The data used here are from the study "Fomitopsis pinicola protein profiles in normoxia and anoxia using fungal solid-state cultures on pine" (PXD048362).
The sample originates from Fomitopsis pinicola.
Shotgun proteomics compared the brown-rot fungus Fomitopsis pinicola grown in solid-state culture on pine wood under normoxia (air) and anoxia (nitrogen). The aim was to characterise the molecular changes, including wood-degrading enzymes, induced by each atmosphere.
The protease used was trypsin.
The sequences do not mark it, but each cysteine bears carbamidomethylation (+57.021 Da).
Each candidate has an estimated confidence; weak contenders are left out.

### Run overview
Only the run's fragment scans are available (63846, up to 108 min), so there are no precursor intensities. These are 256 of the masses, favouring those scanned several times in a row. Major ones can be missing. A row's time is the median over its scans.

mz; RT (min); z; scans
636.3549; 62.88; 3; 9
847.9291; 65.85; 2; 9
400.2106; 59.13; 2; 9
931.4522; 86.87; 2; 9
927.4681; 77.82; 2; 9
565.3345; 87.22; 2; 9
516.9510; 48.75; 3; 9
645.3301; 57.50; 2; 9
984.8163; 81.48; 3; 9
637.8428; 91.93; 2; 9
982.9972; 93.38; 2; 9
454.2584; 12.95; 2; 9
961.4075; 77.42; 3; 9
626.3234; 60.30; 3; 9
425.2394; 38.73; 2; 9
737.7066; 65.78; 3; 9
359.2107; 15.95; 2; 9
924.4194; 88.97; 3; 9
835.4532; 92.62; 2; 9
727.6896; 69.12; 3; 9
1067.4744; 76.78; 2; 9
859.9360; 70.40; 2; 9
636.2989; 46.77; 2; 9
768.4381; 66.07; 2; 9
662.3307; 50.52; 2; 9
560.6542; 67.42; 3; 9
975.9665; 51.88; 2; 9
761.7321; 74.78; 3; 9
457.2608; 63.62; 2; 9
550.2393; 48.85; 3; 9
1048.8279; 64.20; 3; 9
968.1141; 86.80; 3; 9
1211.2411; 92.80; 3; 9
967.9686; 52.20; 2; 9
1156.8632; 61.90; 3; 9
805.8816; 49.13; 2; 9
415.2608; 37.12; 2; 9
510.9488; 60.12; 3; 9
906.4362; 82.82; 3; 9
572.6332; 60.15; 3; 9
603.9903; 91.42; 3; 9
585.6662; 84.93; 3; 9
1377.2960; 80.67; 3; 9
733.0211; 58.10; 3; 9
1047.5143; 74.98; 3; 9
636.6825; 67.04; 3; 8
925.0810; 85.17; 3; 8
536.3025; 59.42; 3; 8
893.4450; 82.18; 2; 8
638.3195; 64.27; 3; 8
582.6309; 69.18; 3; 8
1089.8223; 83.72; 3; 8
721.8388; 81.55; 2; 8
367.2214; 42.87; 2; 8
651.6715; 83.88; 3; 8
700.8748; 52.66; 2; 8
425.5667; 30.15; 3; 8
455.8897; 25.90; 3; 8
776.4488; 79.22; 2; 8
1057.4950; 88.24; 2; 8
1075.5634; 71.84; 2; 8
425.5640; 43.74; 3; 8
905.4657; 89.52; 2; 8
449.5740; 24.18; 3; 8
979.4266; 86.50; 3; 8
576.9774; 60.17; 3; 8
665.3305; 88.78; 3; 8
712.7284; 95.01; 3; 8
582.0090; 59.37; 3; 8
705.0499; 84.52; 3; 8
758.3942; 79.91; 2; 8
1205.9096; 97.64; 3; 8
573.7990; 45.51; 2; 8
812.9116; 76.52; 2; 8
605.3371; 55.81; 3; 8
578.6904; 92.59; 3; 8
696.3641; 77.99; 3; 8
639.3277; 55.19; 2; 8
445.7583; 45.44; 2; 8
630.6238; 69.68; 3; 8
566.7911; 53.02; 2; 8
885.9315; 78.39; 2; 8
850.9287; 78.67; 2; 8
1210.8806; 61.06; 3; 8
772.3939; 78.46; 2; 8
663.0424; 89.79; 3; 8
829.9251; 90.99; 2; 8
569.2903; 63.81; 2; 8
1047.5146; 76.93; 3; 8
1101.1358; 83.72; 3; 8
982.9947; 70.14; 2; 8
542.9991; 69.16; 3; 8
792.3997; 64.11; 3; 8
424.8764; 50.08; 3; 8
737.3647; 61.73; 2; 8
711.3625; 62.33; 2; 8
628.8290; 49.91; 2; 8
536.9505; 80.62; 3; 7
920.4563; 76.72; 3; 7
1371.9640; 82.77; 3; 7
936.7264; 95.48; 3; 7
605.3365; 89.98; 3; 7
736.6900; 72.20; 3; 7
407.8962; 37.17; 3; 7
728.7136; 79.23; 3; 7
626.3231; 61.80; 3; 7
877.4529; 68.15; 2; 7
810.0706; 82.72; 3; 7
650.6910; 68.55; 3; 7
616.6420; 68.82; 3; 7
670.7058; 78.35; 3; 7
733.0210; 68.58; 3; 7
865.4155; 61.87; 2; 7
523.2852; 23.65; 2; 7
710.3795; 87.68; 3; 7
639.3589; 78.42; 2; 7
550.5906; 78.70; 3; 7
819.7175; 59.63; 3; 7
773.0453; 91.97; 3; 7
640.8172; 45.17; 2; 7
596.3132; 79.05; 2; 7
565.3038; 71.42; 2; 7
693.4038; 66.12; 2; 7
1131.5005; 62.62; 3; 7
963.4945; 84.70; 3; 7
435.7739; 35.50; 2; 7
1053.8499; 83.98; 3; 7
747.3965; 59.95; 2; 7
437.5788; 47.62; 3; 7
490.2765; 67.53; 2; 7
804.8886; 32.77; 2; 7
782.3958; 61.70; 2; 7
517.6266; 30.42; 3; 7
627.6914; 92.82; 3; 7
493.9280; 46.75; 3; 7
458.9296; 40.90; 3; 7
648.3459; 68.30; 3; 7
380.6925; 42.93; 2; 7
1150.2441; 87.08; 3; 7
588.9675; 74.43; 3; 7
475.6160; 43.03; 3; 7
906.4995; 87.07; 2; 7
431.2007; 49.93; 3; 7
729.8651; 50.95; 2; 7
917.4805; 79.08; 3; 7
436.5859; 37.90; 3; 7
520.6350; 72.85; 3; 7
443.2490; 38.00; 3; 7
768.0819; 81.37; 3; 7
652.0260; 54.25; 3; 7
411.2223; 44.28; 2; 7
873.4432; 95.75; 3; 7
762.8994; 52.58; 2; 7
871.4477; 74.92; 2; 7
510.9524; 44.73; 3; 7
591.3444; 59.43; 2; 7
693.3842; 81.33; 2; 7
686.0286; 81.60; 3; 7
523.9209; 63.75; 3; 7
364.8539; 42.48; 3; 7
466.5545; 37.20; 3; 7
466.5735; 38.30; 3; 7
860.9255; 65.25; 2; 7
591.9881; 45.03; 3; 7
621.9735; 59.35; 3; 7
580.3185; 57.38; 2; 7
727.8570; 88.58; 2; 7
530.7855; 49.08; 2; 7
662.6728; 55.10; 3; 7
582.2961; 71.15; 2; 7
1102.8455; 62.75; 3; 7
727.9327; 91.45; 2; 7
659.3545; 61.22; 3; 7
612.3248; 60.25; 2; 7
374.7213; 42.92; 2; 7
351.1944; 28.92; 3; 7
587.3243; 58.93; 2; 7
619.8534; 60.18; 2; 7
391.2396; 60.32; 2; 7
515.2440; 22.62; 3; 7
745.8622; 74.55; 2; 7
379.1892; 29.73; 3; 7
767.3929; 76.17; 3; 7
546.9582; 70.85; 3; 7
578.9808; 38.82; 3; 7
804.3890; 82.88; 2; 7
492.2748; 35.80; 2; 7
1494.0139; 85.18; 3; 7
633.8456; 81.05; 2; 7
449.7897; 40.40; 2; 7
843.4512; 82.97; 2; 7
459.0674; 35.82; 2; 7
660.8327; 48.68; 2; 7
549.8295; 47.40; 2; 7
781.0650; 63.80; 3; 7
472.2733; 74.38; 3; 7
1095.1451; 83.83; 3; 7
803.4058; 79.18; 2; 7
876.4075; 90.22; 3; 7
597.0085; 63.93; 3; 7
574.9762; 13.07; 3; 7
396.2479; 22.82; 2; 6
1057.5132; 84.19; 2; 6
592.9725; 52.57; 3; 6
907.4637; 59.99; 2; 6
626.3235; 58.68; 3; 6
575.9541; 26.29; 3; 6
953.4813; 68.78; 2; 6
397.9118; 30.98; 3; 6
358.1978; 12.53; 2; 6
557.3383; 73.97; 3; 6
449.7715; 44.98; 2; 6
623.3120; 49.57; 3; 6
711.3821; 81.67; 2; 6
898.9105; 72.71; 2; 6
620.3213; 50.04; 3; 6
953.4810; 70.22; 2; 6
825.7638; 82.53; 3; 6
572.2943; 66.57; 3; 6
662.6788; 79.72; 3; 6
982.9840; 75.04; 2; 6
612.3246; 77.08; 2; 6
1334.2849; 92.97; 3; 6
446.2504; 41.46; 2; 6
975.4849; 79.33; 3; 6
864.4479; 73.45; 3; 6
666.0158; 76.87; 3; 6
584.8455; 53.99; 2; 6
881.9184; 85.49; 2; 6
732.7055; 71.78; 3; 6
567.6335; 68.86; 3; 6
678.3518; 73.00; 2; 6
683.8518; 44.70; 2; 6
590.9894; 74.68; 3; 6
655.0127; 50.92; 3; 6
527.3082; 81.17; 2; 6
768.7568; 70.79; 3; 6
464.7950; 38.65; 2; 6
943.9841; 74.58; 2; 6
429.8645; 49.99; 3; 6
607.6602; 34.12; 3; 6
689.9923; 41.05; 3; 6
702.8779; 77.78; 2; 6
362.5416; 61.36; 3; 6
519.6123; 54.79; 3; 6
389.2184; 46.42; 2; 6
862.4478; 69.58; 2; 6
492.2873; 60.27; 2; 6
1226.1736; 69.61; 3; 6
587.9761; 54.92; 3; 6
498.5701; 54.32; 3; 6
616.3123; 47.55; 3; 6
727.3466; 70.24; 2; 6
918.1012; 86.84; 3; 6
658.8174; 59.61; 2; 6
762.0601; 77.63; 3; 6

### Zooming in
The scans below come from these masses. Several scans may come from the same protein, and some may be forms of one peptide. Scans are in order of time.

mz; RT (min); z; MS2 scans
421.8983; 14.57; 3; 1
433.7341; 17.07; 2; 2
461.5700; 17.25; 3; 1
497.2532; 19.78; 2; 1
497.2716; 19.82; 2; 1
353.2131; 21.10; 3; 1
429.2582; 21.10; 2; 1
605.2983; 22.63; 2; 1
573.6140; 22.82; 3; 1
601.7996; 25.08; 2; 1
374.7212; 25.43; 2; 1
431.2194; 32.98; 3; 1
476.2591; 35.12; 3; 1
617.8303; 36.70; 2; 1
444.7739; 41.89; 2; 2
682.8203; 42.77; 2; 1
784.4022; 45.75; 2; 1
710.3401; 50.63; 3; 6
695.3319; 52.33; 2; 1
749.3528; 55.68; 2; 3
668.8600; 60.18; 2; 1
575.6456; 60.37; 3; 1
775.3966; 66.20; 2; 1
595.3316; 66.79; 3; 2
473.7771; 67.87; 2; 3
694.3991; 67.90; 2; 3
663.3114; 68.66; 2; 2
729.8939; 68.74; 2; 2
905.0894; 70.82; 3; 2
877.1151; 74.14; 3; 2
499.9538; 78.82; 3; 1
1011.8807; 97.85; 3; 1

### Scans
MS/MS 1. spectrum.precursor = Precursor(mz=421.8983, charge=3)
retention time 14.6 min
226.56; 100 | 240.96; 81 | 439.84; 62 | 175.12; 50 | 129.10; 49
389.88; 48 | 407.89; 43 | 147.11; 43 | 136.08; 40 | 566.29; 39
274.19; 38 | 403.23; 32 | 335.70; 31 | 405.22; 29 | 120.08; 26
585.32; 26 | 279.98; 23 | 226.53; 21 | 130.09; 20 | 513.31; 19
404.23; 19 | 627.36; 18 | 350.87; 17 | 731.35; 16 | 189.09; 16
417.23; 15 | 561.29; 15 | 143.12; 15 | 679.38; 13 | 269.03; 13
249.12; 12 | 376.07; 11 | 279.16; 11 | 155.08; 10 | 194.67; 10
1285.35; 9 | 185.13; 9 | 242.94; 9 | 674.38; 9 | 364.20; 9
Fragment ions:
- y1, 175.12
- y2, 274.19
- y3, 403.23
- y4, 566.29
- y5, 679.38
- Y immonium, 136.08
Interpretation: NRKGELYEVR - near certain

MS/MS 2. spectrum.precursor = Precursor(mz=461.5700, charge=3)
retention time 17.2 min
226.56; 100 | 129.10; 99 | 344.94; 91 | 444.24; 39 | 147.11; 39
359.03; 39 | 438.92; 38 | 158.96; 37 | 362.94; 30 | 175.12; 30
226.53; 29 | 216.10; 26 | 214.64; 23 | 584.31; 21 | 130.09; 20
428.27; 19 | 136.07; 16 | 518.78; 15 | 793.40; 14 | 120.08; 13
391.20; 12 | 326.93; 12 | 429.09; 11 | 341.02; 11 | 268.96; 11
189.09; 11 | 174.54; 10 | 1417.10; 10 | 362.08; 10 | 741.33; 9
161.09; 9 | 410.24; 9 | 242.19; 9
Fragment ions:
- y1, 175.12
- y3, 428.27
- y3^2+, 214.64
- y6^2+, 391.20
- y9^2+, 518.78
- y10^2+, 584.31
- b2, 216.10
Interpretation: SQMAALTHDPRR - very likely

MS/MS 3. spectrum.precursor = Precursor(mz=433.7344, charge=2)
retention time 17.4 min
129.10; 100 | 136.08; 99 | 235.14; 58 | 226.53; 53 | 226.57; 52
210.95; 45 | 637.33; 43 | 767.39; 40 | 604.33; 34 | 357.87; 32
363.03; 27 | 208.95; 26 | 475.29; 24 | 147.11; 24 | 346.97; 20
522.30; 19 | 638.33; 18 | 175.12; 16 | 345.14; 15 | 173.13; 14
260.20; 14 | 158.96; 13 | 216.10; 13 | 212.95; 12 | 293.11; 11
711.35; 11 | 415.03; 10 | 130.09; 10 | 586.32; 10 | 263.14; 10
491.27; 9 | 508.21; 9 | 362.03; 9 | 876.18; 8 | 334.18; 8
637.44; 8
Fragment ions:
- y1, 147.11
- y2, 260.20
- y4, 475.29
- y5, 604.33
- y6, 767.39
- b2, 263.14
- y1-H2O, 129.10
- y1-NH3, 130.09
- y5-H2O, 586.32
- a2, 235.14
- ESQ internal, 345.14
- Y immonium, 136.08
Interpretation: VYESQLK - near certain

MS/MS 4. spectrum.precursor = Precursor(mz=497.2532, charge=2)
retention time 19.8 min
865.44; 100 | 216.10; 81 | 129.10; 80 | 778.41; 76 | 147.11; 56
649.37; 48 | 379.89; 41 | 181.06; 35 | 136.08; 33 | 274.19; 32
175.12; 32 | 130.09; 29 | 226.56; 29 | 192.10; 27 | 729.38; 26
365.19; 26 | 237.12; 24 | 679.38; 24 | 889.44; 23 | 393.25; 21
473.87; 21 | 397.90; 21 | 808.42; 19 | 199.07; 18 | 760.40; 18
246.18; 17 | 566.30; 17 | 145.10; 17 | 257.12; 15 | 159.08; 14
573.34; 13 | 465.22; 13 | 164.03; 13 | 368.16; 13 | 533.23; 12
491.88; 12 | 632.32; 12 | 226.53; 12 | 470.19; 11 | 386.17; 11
Fragment ions:
- y1, 147.11
- y2, 246.18
- y3, 393.25
- y6, 649.37
- y7, 778.41
- b2, 216.10
- y1-H2O, 129.10
- y1-NH3, 130.09
- y7-H2O, 760.40
- y8-NH3, 889.44
- b2-NH3, 199.07
- GAQ internal, 257.12
- QEGA internal, 386.17
Interpretation: SQEGAQFVK - near certain

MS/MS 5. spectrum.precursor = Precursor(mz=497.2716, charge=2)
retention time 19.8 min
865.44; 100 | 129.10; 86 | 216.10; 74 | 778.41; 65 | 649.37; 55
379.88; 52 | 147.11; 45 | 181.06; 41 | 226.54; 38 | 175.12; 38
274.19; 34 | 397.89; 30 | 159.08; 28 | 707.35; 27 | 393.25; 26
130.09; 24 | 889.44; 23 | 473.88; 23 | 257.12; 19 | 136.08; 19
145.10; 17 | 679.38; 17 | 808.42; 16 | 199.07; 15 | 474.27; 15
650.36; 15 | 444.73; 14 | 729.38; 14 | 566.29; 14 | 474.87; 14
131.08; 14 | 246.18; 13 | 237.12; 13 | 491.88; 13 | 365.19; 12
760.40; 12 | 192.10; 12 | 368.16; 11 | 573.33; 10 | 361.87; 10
Compared with scan 1, the neutral mass is about 270.14 Da lighter. Shared peaks include scan 1's y1, y2, y4 and y5.
Fragment ions:
- y1, 175.12
- y2, 274.19
- y4, 566.29
- y5, 679.38
- y6, 808.42
- y7, 865.44
- Y immonium, 136.08
Interpretation: KGELYEVR - near certain

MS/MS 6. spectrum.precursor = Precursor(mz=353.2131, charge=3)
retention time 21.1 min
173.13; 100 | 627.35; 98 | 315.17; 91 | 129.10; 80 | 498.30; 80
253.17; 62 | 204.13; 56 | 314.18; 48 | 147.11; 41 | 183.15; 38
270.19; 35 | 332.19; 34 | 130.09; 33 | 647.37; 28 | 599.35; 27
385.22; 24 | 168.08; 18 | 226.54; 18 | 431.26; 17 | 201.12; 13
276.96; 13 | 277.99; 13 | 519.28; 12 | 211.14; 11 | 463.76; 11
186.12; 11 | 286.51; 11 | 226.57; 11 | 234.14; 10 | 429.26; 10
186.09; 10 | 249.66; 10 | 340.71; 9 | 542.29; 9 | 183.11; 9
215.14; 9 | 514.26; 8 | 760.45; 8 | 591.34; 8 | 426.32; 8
Fragment ions:
- y1, 147.11
- y2, 234.14
- y5, 519.28
- y6, 647.37
- y7, 760.45
- y8^2+, 429.26
- y8^3+, 286.51
- b2, 201.12
- y1-H2O, 129.10
- y1-NH3, 130.09
- b2-H2O, 183.11
- a2, 173.13
- KAD internal, 315.17
Interpretation: SIPIKADVSK - near certain
Probable co-eluting peptide: LRIDEVQGK/3 at m/z 353.20, with y2 204.13, b2 270.19, y3 332.19, y4 431.26, b4 498.30, b5 627.35

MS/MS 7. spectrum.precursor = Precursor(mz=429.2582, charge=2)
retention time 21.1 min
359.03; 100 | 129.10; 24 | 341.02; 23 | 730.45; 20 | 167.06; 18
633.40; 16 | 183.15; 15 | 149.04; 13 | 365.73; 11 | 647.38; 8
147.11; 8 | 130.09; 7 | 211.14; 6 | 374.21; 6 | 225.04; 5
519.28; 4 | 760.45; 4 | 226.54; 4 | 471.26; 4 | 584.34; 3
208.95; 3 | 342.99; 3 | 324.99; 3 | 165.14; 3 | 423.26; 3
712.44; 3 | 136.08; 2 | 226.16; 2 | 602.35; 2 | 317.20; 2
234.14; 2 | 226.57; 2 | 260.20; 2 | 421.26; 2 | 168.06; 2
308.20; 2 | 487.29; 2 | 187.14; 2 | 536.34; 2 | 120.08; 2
Compared with scan 6, the neutral mass is about 200.12 Da lighter. Recurring here: that scan's y1, y2, y5, y6 and y7.
Fragment ions:
- y1, 147.11
- y2, 234.14
- y5, 519.28
- y6, 647.38
- y7, 760.45
- b2, 211.14
- y1-H2O, 129.10
- y1-NH3, 130.09
- a2, 183.15
Interpretation: PIKADVSK - very likely

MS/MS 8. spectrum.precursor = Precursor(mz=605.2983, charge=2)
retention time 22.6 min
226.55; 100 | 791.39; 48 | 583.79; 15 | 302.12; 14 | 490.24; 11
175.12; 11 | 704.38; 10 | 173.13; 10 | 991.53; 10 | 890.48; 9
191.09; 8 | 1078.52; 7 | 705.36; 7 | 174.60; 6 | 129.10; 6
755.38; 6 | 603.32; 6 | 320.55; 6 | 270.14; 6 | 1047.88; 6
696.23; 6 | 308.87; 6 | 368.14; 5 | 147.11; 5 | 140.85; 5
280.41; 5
Fragment ions:
- y1, 175.12
- y4, 490.24
- y5, 603.32
- y6, 704.38
- y7, 791.39
- y8, 890.48
- y9, 991.53
- b3-H2O, 302.12
- a2, 191.09
Interpretation: MSTVSTLSNNR - near certain

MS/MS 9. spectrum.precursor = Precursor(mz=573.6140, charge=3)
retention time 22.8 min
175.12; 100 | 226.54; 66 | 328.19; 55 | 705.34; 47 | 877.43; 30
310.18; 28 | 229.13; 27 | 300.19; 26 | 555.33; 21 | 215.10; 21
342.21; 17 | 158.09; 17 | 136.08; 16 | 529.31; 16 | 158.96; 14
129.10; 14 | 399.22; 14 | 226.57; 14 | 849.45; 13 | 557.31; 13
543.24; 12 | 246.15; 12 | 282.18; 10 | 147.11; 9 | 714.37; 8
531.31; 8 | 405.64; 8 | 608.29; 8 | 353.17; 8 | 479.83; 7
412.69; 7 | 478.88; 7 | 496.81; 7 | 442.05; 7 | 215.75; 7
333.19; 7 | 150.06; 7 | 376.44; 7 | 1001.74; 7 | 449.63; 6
Fragment ions:
- y1, 175.12
- y2, 246.15
- y5, 608.29
- y6, 705.34
- y6^2+, 353.17
- b6, 714.37
- b7, 877.43
- y1-NH3, 158.09
- y2-NH3, 229.13
- y7-H2O^2+, 412.69
- a7, 849.45
- Y immonium, 136.08
Interpretation: DRVETLYHPTCTAR - very likely

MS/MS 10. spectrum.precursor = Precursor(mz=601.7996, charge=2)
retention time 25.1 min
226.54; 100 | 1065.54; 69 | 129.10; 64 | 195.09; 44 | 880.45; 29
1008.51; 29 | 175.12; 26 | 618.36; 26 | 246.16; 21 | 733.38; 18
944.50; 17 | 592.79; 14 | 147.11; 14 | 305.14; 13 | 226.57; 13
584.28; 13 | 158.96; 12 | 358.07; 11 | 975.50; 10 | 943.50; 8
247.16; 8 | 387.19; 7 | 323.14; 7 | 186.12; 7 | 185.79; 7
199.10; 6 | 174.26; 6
Fragment ions:
- y1, 175.12
- y2, 246.16
- y6, 618.36
- y7, 733.38
- y8, 880.45
- y9, 1008.51
- y10, 1065.54
- b2, 195.09
- b3, 323.14
- b3-H2O, 305.14
- parent-H2O^2+, 592.79
- DLAS internal, 387.19
Interpretation: HGQFDLASTAR - near certain

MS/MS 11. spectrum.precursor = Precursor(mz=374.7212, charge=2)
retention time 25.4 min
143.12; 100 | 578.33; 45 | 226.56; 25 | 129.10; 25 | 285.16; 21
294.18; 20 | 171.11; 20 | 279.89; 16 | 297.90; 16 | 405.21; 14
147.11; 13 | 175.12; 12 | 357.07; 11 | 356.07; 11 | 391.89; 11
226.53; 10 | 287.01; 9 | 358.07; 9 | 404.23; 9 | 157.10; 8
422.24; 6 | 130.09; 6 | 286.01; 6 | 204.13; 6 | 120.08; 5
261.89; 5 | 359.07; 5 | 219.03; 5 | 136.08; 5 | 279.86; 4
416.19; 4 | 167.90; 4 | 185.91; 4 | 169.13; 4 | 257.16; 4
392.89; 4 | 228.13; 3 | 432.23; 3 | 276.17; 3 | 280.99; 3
Fragment ions:
- y1, 147.11
- y2, 294.18
- y3, 422.24
- y5, 578.33
- b2, 171.11
- b3, 228.13
- y1-H2O, 129.10
- y1-NH3, 130.09
- y2-H2O, 276.17
- y3-H2O, 404.23
- y3-NH3, 405.21
- a2, 143.12
- VG internal, 157.10
- GVQ internal, 285.16
- GVQF internal, 432.23
- F immonium, 120.08
Interpretation: AVGVQFK - near certain

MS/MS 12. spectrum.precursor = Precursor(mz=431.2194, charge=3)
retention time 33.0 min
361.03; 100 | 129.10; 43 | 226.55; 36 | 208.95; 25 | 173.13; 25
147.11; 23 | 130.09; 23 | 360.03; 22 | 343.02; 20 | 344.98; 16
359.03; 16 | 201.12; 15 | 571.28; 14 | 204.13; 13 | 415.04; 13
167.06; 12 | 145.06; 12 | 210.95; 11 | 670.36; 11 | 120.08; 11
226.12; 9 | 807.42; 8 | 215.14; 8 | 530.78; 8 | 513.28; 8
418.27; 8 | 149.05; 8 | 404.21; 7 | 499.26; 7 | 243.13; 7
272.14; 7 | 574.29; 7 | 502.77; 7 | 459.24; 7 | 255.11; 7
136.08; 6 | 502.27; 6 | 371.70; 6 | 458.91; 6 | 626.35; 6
Fragment ions:
- y1, 147.11
- y2, 204.13
- y5, 571.28
- y6, 670.36
- y7, 807.42
- y7^2+, 404.21
- y9^2+, 502.27
- y10^2+, 530.78
- y11^2+, 574.29
- b2, 145.06
- y1-H2O, 129.10
- y1-NH3, 130.09
- F immonium, 120.08
- Y immonium, 136.08
- y9^2+ isotope, 502.77
Interpretation: GSSGPVHVGYFGK - near certain

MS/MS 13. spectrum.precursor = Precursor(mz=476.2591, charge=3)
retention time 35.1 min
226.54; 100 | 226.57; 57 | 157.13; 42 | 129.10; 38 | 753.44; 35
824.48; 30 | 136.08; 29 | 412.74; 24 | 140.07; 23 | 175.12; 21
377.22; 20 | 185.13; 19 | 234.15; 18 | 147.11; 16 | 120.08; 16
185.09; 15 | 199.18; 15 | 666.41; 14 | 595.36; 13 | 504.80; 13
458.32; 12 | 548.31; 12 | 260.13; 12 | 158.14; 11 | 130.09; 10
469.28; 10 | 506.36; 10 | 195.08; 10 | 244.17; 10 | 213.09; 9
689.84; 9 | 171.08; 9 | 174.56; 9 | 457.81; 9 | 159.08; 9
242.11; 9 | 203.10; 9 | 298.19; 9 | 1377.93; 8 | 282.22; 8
Fragment ions:
- y1, 175.12
- y5, 595.36
- y5^2+, 298.19
- y6, 666.41
- y7, 753.44
- y7^2+, 377.22
- y8, 824.48
- y8^2+, 412.74
- y9^2+, 469.28
- y10^2+, 504.80
- y11^2+, 548.31
- b2-H2O, 213.09
- a2, 203.10
- TSA-H2O internal, 242.11
- TSA internal, 260.13
Interpretation: ETTSALASAHALVR - near certain

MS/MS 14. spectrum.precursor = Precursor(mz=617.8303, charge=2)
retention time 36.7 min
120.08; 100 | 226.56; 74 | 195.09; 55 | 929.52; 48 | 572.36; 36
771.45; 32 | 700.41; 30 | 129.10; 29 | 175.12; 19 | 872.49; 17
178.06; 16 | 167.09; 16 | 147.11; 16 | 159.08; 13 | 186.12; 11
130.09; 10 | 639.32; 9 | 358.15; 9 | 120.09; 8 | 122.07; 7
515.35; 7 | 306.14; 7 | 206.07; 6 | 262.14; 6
Fragment ions:
- y1, 175.12
- y5, 572.36
- y6, 700.41
- y7, 771.45
- y8, 872.49
- y9, 929.52
- b2, 159.08
- b3, 306.14
- F immonium, 120.08
Interpretation: TGFGTAQGQLVR - near certain

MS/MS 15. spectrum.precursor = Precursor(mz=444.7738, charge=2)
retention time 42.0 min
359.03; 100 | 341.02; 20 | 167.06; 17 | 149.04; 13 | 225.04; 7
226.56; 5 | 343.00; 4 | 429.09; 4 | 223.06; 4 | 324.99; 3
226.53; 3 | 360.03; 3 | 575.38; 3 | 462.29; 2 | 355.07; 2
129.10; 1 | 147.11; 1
Fragment ions:
- y1, 147.11
- y4, 462.29
- y5, 575.38
- y1-H2O, 129.10
Interpretation: EAILTTLK - very likely

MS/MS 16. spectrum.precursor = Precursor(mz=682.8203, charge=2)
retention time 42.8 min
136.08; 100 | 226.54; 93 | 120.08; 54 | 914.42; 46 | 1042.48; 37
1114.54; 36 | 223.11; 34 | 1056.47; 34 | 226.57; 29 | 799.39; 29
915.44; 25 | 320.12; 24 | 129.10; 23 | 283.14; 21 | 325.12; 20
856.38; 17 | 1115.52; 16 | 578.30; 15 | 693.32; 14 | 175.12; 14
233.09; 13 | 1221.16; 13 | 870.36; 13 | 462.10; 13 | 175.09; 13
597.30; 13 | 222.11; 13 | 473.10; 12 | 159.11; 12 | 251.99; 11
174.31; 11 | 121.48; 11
Fragment ions:
- y1, 175.12
- y5, 597.30
- y7, 799.39
- y8, 914.42
- y10, 1114.54
- b2-H2O, 233.09
- b3-H2O, 320.12
- a2, 223.11
- F immonium, 120.08
- Y immonium, 136.08
Interpretation: YSSLDTTFSSTR - very likely

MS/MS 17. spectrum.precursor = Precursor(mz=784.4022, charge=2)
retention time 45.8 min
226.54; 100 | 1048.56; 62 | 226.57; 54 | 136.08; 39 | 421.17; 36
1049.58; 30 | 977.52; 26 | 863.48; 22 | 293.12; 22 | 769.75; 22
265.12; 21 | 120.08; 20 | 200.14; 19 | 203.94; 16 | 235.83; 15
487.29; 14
Fragment ions:
- y9, 863.48
- y10, 977.52
- y11, 1048.56
- b2, 293.12
- b3, 421.17
- a2, 265.12
- Y immonium, 136.08
Interpretation: YEQVANGSLSSALTK - very likely

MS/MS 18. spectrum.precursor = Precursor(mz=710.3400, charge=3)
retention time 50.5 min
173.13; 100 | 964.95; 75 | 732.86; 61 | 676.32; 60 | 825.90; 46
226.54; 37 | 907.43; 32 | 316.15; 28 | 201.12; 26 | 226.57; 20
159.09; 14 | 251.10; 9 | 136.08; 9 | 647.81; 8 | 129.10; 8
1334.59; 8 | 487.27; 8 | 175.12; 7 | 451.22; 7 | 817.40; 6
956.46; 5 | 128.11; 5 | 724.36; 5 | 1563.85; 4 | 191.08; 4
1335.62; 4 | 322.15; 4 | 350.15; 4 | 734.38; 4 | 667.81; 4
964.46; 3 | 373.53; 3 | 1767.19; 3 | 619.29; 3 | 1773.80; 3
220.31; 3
Fragment ions:
- y1, 175.12
- y4, 487.27
- y10^2+, 619.29
- y11^2+, 647.81
- y12^2+, 676.32
- y13^2+, 732.86
- y14^2+, 825.90
- y15^2+, 907.43
- y16^2+, 964.95
- b2, 201.12
- b3, 316.15
- y12-NH3^2+, 667.81
- b7-H2O, 817.40
- a2, 173.13
- YW-CO internal, 322.15
- YW internal, 350.15
- Y immonium, 136.08
- W immonium, 159.09
Interpretation: TVDYWLGGNTSERYPQSR - near certain

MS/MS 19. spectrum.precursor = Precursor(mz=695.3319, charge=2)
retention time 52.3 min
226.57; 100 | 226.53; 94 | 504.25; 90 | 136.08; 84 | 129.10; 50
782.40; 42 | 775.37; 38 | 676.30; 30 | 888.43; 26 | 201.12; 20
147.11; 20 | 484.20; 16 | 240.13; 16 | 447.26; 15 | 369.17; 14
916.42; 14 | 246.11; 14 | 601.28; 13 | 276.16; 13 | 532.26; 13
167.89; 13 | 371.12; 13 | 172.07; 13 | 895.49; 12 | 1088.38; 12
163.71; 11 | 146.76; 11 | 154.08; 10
Fragment ions:
- y1, 147.11
- y2, 276.16
- y4, 504.25
- y6, 676.30
- y7, 775.37
- y1-H2O, 129.10
- b5-H2O, 484.20
- a2, 201.12
- VGDP internal, 369.17
Interpretation: LDDGTIVGDPMEK - near certain

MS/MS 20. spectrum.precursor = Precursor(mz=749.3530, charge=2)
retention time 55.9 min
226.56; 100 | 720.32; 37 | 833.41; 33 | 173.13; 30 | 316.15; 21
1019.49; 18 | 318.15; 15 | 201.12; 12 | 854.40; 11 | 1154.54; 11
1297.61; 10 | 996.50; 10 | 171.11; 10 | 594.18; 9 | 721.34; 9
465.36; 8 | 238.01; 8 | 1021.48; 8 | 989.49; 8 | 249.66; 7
Fragment ions:
- y7, 720.32
- y8, 833.41
- y9, 1019.49
- y11, 1297.61
- b2, 201.12
- b3, 316.15
- a2, 173.13
- LG internal, 171.11
Interpretation: TVDYWLGGNTSER - very likely

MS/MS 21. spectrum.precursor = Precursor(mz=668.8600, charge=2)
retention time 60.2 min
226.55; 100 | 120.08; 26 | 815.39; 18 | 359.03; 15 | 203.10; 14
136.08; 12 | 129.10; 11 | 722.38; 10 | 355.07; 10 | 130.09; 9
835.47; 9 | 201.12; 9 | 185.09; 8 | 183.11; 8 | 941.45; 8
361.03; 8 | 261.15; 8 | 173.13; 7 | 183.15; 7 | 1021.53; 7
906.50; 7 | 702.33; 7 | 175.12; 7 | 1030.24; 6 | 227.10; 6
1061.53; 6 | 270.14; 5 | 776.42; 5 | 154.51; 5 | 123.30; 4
Fragment ions:
- y2, 261.15
- y6, 722.38
- y7, 835.47
- y8, 906.50
- y9, 1021.53
- b2, 203.10
- y1-H2O, 129.10
- y1-NH3, 130.09
- b2-H2O, 185.09
- Y immonium, 136.08
Interpretation: TTLDALGYQLNK - near certain

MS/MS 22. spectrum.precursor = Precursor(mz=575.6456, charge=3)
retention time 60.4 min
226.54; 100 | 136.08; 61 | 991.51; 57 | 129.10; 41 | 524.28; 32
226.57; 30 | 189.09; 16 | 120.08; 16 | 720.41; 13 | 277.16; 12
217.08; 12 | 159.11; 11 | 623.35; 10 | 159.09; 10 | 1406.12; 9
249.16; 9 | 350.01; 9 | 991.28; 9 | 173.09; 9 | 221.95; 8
Fragment ions:
- y4, 524.28
- y5, 623.35
- y6, 720.41
- b2, 217.08
- a2, 189.09
- YI-CO internal, 249.16
- YI internal, 277.16
- F immonium, 120.08
- Y immonium, 136.08
Interpretation: DTYILKPSSPVTFTR - very likely

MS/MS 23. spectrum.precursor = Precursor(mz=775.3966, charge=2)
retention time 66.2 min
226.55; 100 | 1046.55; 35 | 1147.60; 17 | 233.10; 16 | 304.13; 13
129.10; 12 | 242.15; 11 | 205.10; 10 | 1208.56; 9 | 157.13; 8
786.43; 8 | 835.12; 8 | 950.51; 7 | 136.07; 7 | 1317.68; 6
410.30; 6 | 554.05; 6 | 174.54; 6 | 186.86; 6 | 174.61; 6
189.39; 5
Fragment ions:
- y6, 786.43
- y8, 1046.55
- y9, 1147.60
- b2, 233.10
- b3, 304.13
- a2, 205.10
- Y immonium, 136.07
Interpretation: TMAVTPYPIQCLR - very likely

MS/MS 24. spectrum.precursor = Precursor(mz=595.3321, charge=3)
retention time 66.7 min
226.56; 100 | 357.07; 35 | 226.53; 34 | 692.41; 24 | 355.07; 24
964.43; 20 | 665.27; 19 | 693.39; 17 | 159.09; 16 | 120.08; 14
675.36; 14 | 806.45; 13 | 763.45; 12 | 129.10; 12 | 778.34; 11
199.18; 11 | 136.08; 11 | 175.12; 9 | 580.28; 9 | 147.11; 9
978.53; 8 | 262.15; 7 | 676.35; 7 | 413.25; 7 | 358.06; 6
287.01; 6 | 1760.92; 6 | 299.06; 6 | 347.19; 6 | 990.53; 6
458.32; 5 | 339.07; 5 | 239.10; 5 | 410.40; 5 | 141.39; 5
Fragment ions:
- y1, 175.12
- y4, 458.32
- y6, 692.41
- y7, 763.45
- y9, 978.53
- b7, 580.28
- b8^2+, 347.19
- b9, 806.45
- b8-H2O, 675.36
- F immonium, 120.08
Interpretation: GLHAGGSIINTASFVALR - very likely

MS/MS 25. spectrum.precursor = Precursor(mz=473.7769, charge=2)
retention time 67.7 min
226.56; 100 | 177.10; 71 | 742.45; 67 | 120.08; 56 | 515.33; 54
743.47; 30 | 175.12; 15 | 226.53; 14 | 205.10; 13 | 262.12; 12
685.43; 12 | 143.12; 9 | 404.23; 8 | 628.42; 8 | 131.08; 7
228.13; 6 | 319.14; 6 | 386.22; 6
Fragment ions:
- y1, 175.12
- y5, 515.33
- y6, 628.42
- y7, 685.43
- y8, 742.45
- b2, 205.10
- b3, 262.12
- b4, 319.14
- a2, 177.10
- GGI internal, 228.13
- F immonium, 120.08
Interpretation: GFGGIGGLLR - near certain

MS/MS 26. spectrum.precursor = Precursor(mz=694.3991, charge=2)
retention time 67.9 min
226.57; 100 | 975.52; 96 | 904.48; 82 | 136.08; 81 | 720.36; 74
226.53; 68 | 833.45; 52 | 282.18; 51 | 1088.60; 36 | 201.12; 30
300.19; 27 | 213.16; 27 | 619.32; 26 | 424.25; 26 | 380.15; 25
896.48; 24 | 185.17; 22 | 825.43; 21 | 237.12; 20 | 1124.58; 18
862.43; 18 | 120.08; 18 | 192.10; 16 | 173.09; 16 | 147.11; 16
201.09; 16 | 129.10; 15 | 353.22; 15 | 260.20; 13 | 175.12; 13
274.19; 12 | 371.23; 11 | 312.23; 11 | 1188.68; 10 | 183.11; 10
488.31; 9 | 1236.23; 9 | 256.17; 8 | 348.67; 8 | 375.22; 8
Fragment ions:
- y1, 175.12
- y5, 619.32
- y6, 720.36
- y7, 833.45
- y8, 904.48
- y9, 975.52
- y10, 1088.60
- b2, 201.12
- b3, 300.19
- b2-H2O, 183.11
- b3-H2O, 282.18
- VL-CO internal, 185.17
- VL internal, 213.16
- LAA internal, 256.17
- SVLA internal, 371.23
Interpretation: LSVLAAITSTQQR - near certain

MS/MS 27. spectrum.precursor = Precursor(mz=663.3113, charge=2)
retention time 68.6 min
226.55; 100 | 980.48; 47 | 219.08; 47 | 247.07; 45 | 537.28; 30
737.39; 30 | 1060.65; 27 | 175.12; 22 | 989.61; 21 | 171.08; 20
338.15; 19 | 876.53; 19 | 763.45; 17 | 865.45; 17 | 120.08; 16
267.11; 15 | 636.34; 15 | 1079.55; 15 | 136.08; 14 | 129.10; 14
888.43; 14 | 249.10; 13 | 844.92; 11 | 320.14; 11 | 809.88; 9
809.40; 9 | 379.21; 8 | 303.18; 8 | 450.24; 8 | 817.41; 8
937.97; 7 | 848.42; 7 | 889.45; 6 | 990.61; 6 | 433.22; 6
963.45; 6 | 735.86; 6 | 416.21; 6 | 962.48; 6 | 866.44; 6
Fragment ions:
- y1, 175.12
- y3, 379.21
- y4, 450.24
- y5, 537.28
- y6, 636.34
- y7, 737.39
- y8, 865.45
- y9, 980.48
- y10, 1079.55
- b2, 247.07
- y4-NH3, 433.22
- y8-NH3, 848.42
- y9-H2O, 962.48
- y9-NH3, 963.45
- a2, 219.08
- QTVS internal, 416.21
- F immonium, 120.08
Interpretation: DMVDQTVSAFGR - near certain

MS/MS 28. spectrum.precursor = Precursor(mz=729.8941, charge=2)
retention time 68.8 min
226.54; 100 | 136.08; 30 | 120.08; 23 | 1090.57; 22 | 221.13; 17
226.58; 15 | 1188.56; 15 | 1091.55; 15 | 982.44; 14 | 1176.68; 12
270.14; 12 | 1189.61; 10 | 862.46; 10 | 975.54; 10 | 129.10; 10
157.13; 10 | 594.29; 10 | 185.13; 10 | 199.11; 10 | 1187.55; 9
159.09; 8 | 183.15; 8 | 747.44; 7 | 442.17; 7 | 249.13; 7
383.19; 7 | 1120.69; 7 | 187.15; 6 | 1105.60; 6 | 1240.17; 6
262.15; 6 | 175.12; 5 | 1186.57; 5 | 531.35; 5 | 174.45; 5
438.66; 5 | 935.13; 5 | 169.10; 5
Fragment ions:
- y1, 175.12
- y2, 262.15
- y7, 747.44
- y8, 862.46
- y9, 975.54
- y10, 1090.57
- b2, 199.11
- b3, 270.14
Interpretation: TPAVDIDLVSSVSR - near certain

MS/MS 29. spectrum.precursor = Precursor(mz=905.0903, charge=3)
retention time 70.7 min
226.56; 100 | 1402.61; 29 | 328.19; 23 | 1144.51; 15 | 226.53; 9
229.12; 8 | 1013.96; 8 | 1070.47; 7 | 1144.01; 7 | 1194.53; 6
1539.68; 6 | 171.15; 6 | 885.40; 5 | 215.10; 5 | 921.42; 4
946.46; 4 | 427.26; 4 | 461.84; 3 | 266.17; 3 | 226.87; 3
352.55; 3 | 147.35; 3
Fragment ions: -
Interpretation: unassigned

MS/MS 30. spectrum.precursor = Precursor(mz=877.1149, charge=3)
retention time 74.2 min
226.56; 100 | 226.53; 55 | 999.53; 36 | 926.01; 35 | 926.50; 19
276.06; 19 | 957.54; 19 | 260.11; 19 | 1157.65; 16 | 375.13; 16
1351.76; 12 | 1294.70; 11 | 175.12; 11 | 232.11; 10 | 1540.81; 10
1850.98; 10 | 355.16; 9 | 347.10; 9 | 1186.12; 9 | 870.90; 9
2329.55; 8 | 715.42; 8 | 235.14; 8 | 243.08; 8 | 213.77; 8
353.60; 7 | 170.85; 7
Fragment ions:
- y1, 175.12
- y9, 957.54
- y11, 1157.65
- y12, 1294.70
- y18, 1850.98
- y18^2+, 926.01
- y19^2+, 999.53
- b2, 260.11
- b3, 375.13
- a2, 232.11
- CDA internal, 347.10
Interpretation: VCDASVFPTITSGHTVSPTIALAER - very likely

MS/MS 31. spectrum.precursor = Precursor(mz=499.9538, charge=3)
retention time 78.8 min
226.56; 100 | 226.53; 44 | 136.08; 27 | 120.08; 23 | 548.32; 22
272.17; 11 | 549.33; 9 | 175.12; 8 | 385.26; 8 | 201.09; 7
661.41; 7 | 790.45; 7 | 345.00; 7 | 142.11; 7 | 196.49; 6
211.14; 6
Fragment ions:
- y1, 175.12
- y2, 272.17
- y3, 385.26
- y4, 548.32
- y5, 661.41
- y6, 790.45
- F immonium, 120.08
- Y immonium, 136.08
Interpretation: KIFTFAELYLPR - near certain

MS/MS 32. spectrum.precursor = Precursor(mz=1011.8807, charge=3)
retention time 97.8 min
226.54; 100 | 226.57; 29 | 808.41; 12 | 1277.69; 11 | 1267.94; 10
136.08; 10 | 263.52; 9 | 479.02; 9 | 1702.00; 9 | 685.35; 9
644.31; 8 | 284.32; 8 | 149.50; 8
Fragment ions:
- y8, 808.41
- y13, 1277.69
Interpretation: VAELAVQNFITNDKVNVTGLVLAGSADFK - toss-up

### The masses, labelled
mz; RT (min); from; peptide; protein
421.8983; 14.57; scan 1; NRKGELYEVR; Glucose-methanol-choline oxidoreductase N-terminal domain-containing protein (S8ER84)
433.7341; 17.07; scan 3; VYESQLK; Endoplasmic reticulum Ca-transporting P-type ATPase (S8E5Z6)
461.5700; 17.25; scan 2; SQMAALTHDPRR; Glucose-methanol-choline oxidoreductase N-terminal domain-containing protein (S8ER84)
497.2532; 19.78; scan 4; SQEGAQFVK; eRF1/Pelota-like N-terminal domain-containing protein (S8FP44)
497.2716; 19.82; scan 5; KGELYEVR; Glucose-methanol-choline oxidoreductase N-terminal domain-containing protein (S8ER84)
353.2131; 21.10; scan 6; SIPIKADVSK; NAD-binding protein (S8FNJ8)
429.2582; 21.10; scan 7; PIKADVSK; NAD-binding protein (S8FNJ8)
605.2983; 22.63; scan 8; MSTVSTLSNNR; Endoplasmic reticulum Ca-transporting P-type ATPase (S8E5Z6)
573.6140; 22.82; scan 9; DRVETLYHPTCTAR; Glucose-methanol-choline oxidoreductase N-terminal domain-containing protein (S8ER84)
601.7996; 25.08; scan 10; HGQFDLASTAR; Glucose-methanol-choline oxidoreductase N-terminal domain-containing protein (S8ER84)
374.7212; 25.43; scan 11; AVGVQFK; Glucose-methanol-choline oxidoreductase N-terminal domain-containing protein (S8ER84)
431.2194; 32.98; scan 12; GSSGPVHVGYFGK; Glucose-methanol-choline oxidoreductase N-terminal domain-containing protein (S8ER84)
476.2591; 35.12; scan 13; ETTSALASAHALVR; Endoplasmic reticulum Ca-transporting P-type ATPase (S8E5Z6)
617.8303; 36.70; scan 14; TGFGTAQGQLVR; Endoplasmic reticulum Ca-transporting P-type ATPase (S8E5Z6)
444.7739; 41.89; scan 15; EAILTTLK; Endoplasmic reticulum Ca-transporting P-type ATPase (S8E5Z6)
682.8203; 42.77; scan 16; YSSLDTTFSSTR; Vesicular-fusion protein SEC17 (S8FRI8)
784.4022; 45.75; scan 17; YEQVANGSLSSALTK; Vesicular-fusion protein SEC17 (S8FRI8)
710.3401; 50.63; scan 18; TVDYWLGGNTSERYPQSR; Beta-mannosidase B (A0A165SV10)
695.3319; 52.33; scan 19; LDDGTIVGDPMEK; Endoplasmic reticulum Ca-transporting P-type ATPase (S8E5Z6)
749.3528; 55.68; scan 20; TVDYWLGGNTSER; Beta-mannosidase B (A0A165SV10)
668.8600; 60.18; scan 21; TTLDALGYQLNK; Endoplasmic reticulum Ca-transporting P-type ATPase (S8E5Z6)
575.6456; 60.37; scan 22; DTYILKPSSPVTFTR; Endoplasmic reticulum Ca-transporting P-type ATPase (S8E5Z6)
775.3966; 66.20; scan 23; TMAVTPYPIQCLR; Endoplasmic reticulum Ca-transporting P-type ATPase (S8E5Z6)
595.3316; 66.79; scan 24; GLHAGGSIINTASFVALR; NAD-binding protein (S8FNJ8)
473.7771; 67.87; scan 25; GFGGIGGLLR; eRF1/Pelota-like N-terminal domain-containing protein (S8FP44)
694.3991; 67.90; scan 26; LSVLAAITSTQQR; eRF1/Pelota-like N-terminal domain-containing protein (S8FP44)
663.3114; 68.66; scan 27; DMVDQTVSAFGR; NAD-binding protein (S8FNJ8)
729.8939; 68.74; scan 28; TPAVDIDLVSSVSR; Histidine biosynthesis trifunctional protein (S8EFG9)
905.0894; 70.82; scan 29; unknown; -
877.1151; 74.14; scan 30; VCDASVFPTITSGHTVSPTIALAER; Glucose-methanol-choline oxidoreductase N-terminal domain-containing protein (S8ER84)
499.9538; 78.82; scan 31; KIFTFAELYLPR; Tyrosine--tRNA ligase (S8DYX0)
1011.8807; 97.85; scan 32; VAELAVQNFITNDKVNVTGLVLAGSADFK (uncertain); eRF1/Pelota-like N-terminal domain-containing protein (S8FP44), if the peptide is right

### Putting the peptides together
- Scans 1, 2, 5, 9, 10, 11, 12 and 30: 8 peptides of Glucose-methanol-choline oxidoreductase N-terminal domain-containing protein (FOMPIDRAFT_158549, S8ER84, Fomitopsis schrenkii). These scans cover residues 106-118, 204-220, 283-305, 480-493 and 517-541 of its 552 residues.
- Scans 3, 8, 13, 14, 15, 19, 21, 22 and 23: 9 peptides of Endoplasmic reticulum Ca-transporting P-type ATPase (FOMPIDRAFT_162650, S8E5Z6, Fomitopsis schrenkii). These scans cover residues 132-146, 249-261, 366-377, 516-554, 585-595, 794-801 and 852-858 of its 1212 residues.
- Scans 4, 25 and 26: 3 peptides of eRF1/Pelota-like N-terminal domain-containing protein (FOMPIDRAFT_1023889, S8FP44, Fomitopsis schrenkii). These scans cover residues 67-79 and 394-412 of its 438 residues. Scan 32 may belong here too.
- Scans 6, 7, 24 and 27: 4 peptides of NAD-binding protein (FOMPIDRAFT_1117768, S8FNJ8, Fomitopsis schrenkii). These scans cover residues 60-69, 75-86 and 144-161 of its 282 residues.
- Scans 16 and 17: 2 peptides of Vesicular-fusion protein SEC17 (FOMPIDRAFT_1157707, S8FRI8, Fomitopsis schrenkii). These scans cover residues 179-193 and 223-234 of its 289 residues.
- Scans 18 and 20: 2 peptides of Beta-mannosidase B (DAEQUDRAFT_704925, A0A165SV10, Daedalea quercina). These scans cover residues 543-560 of its 861 residues.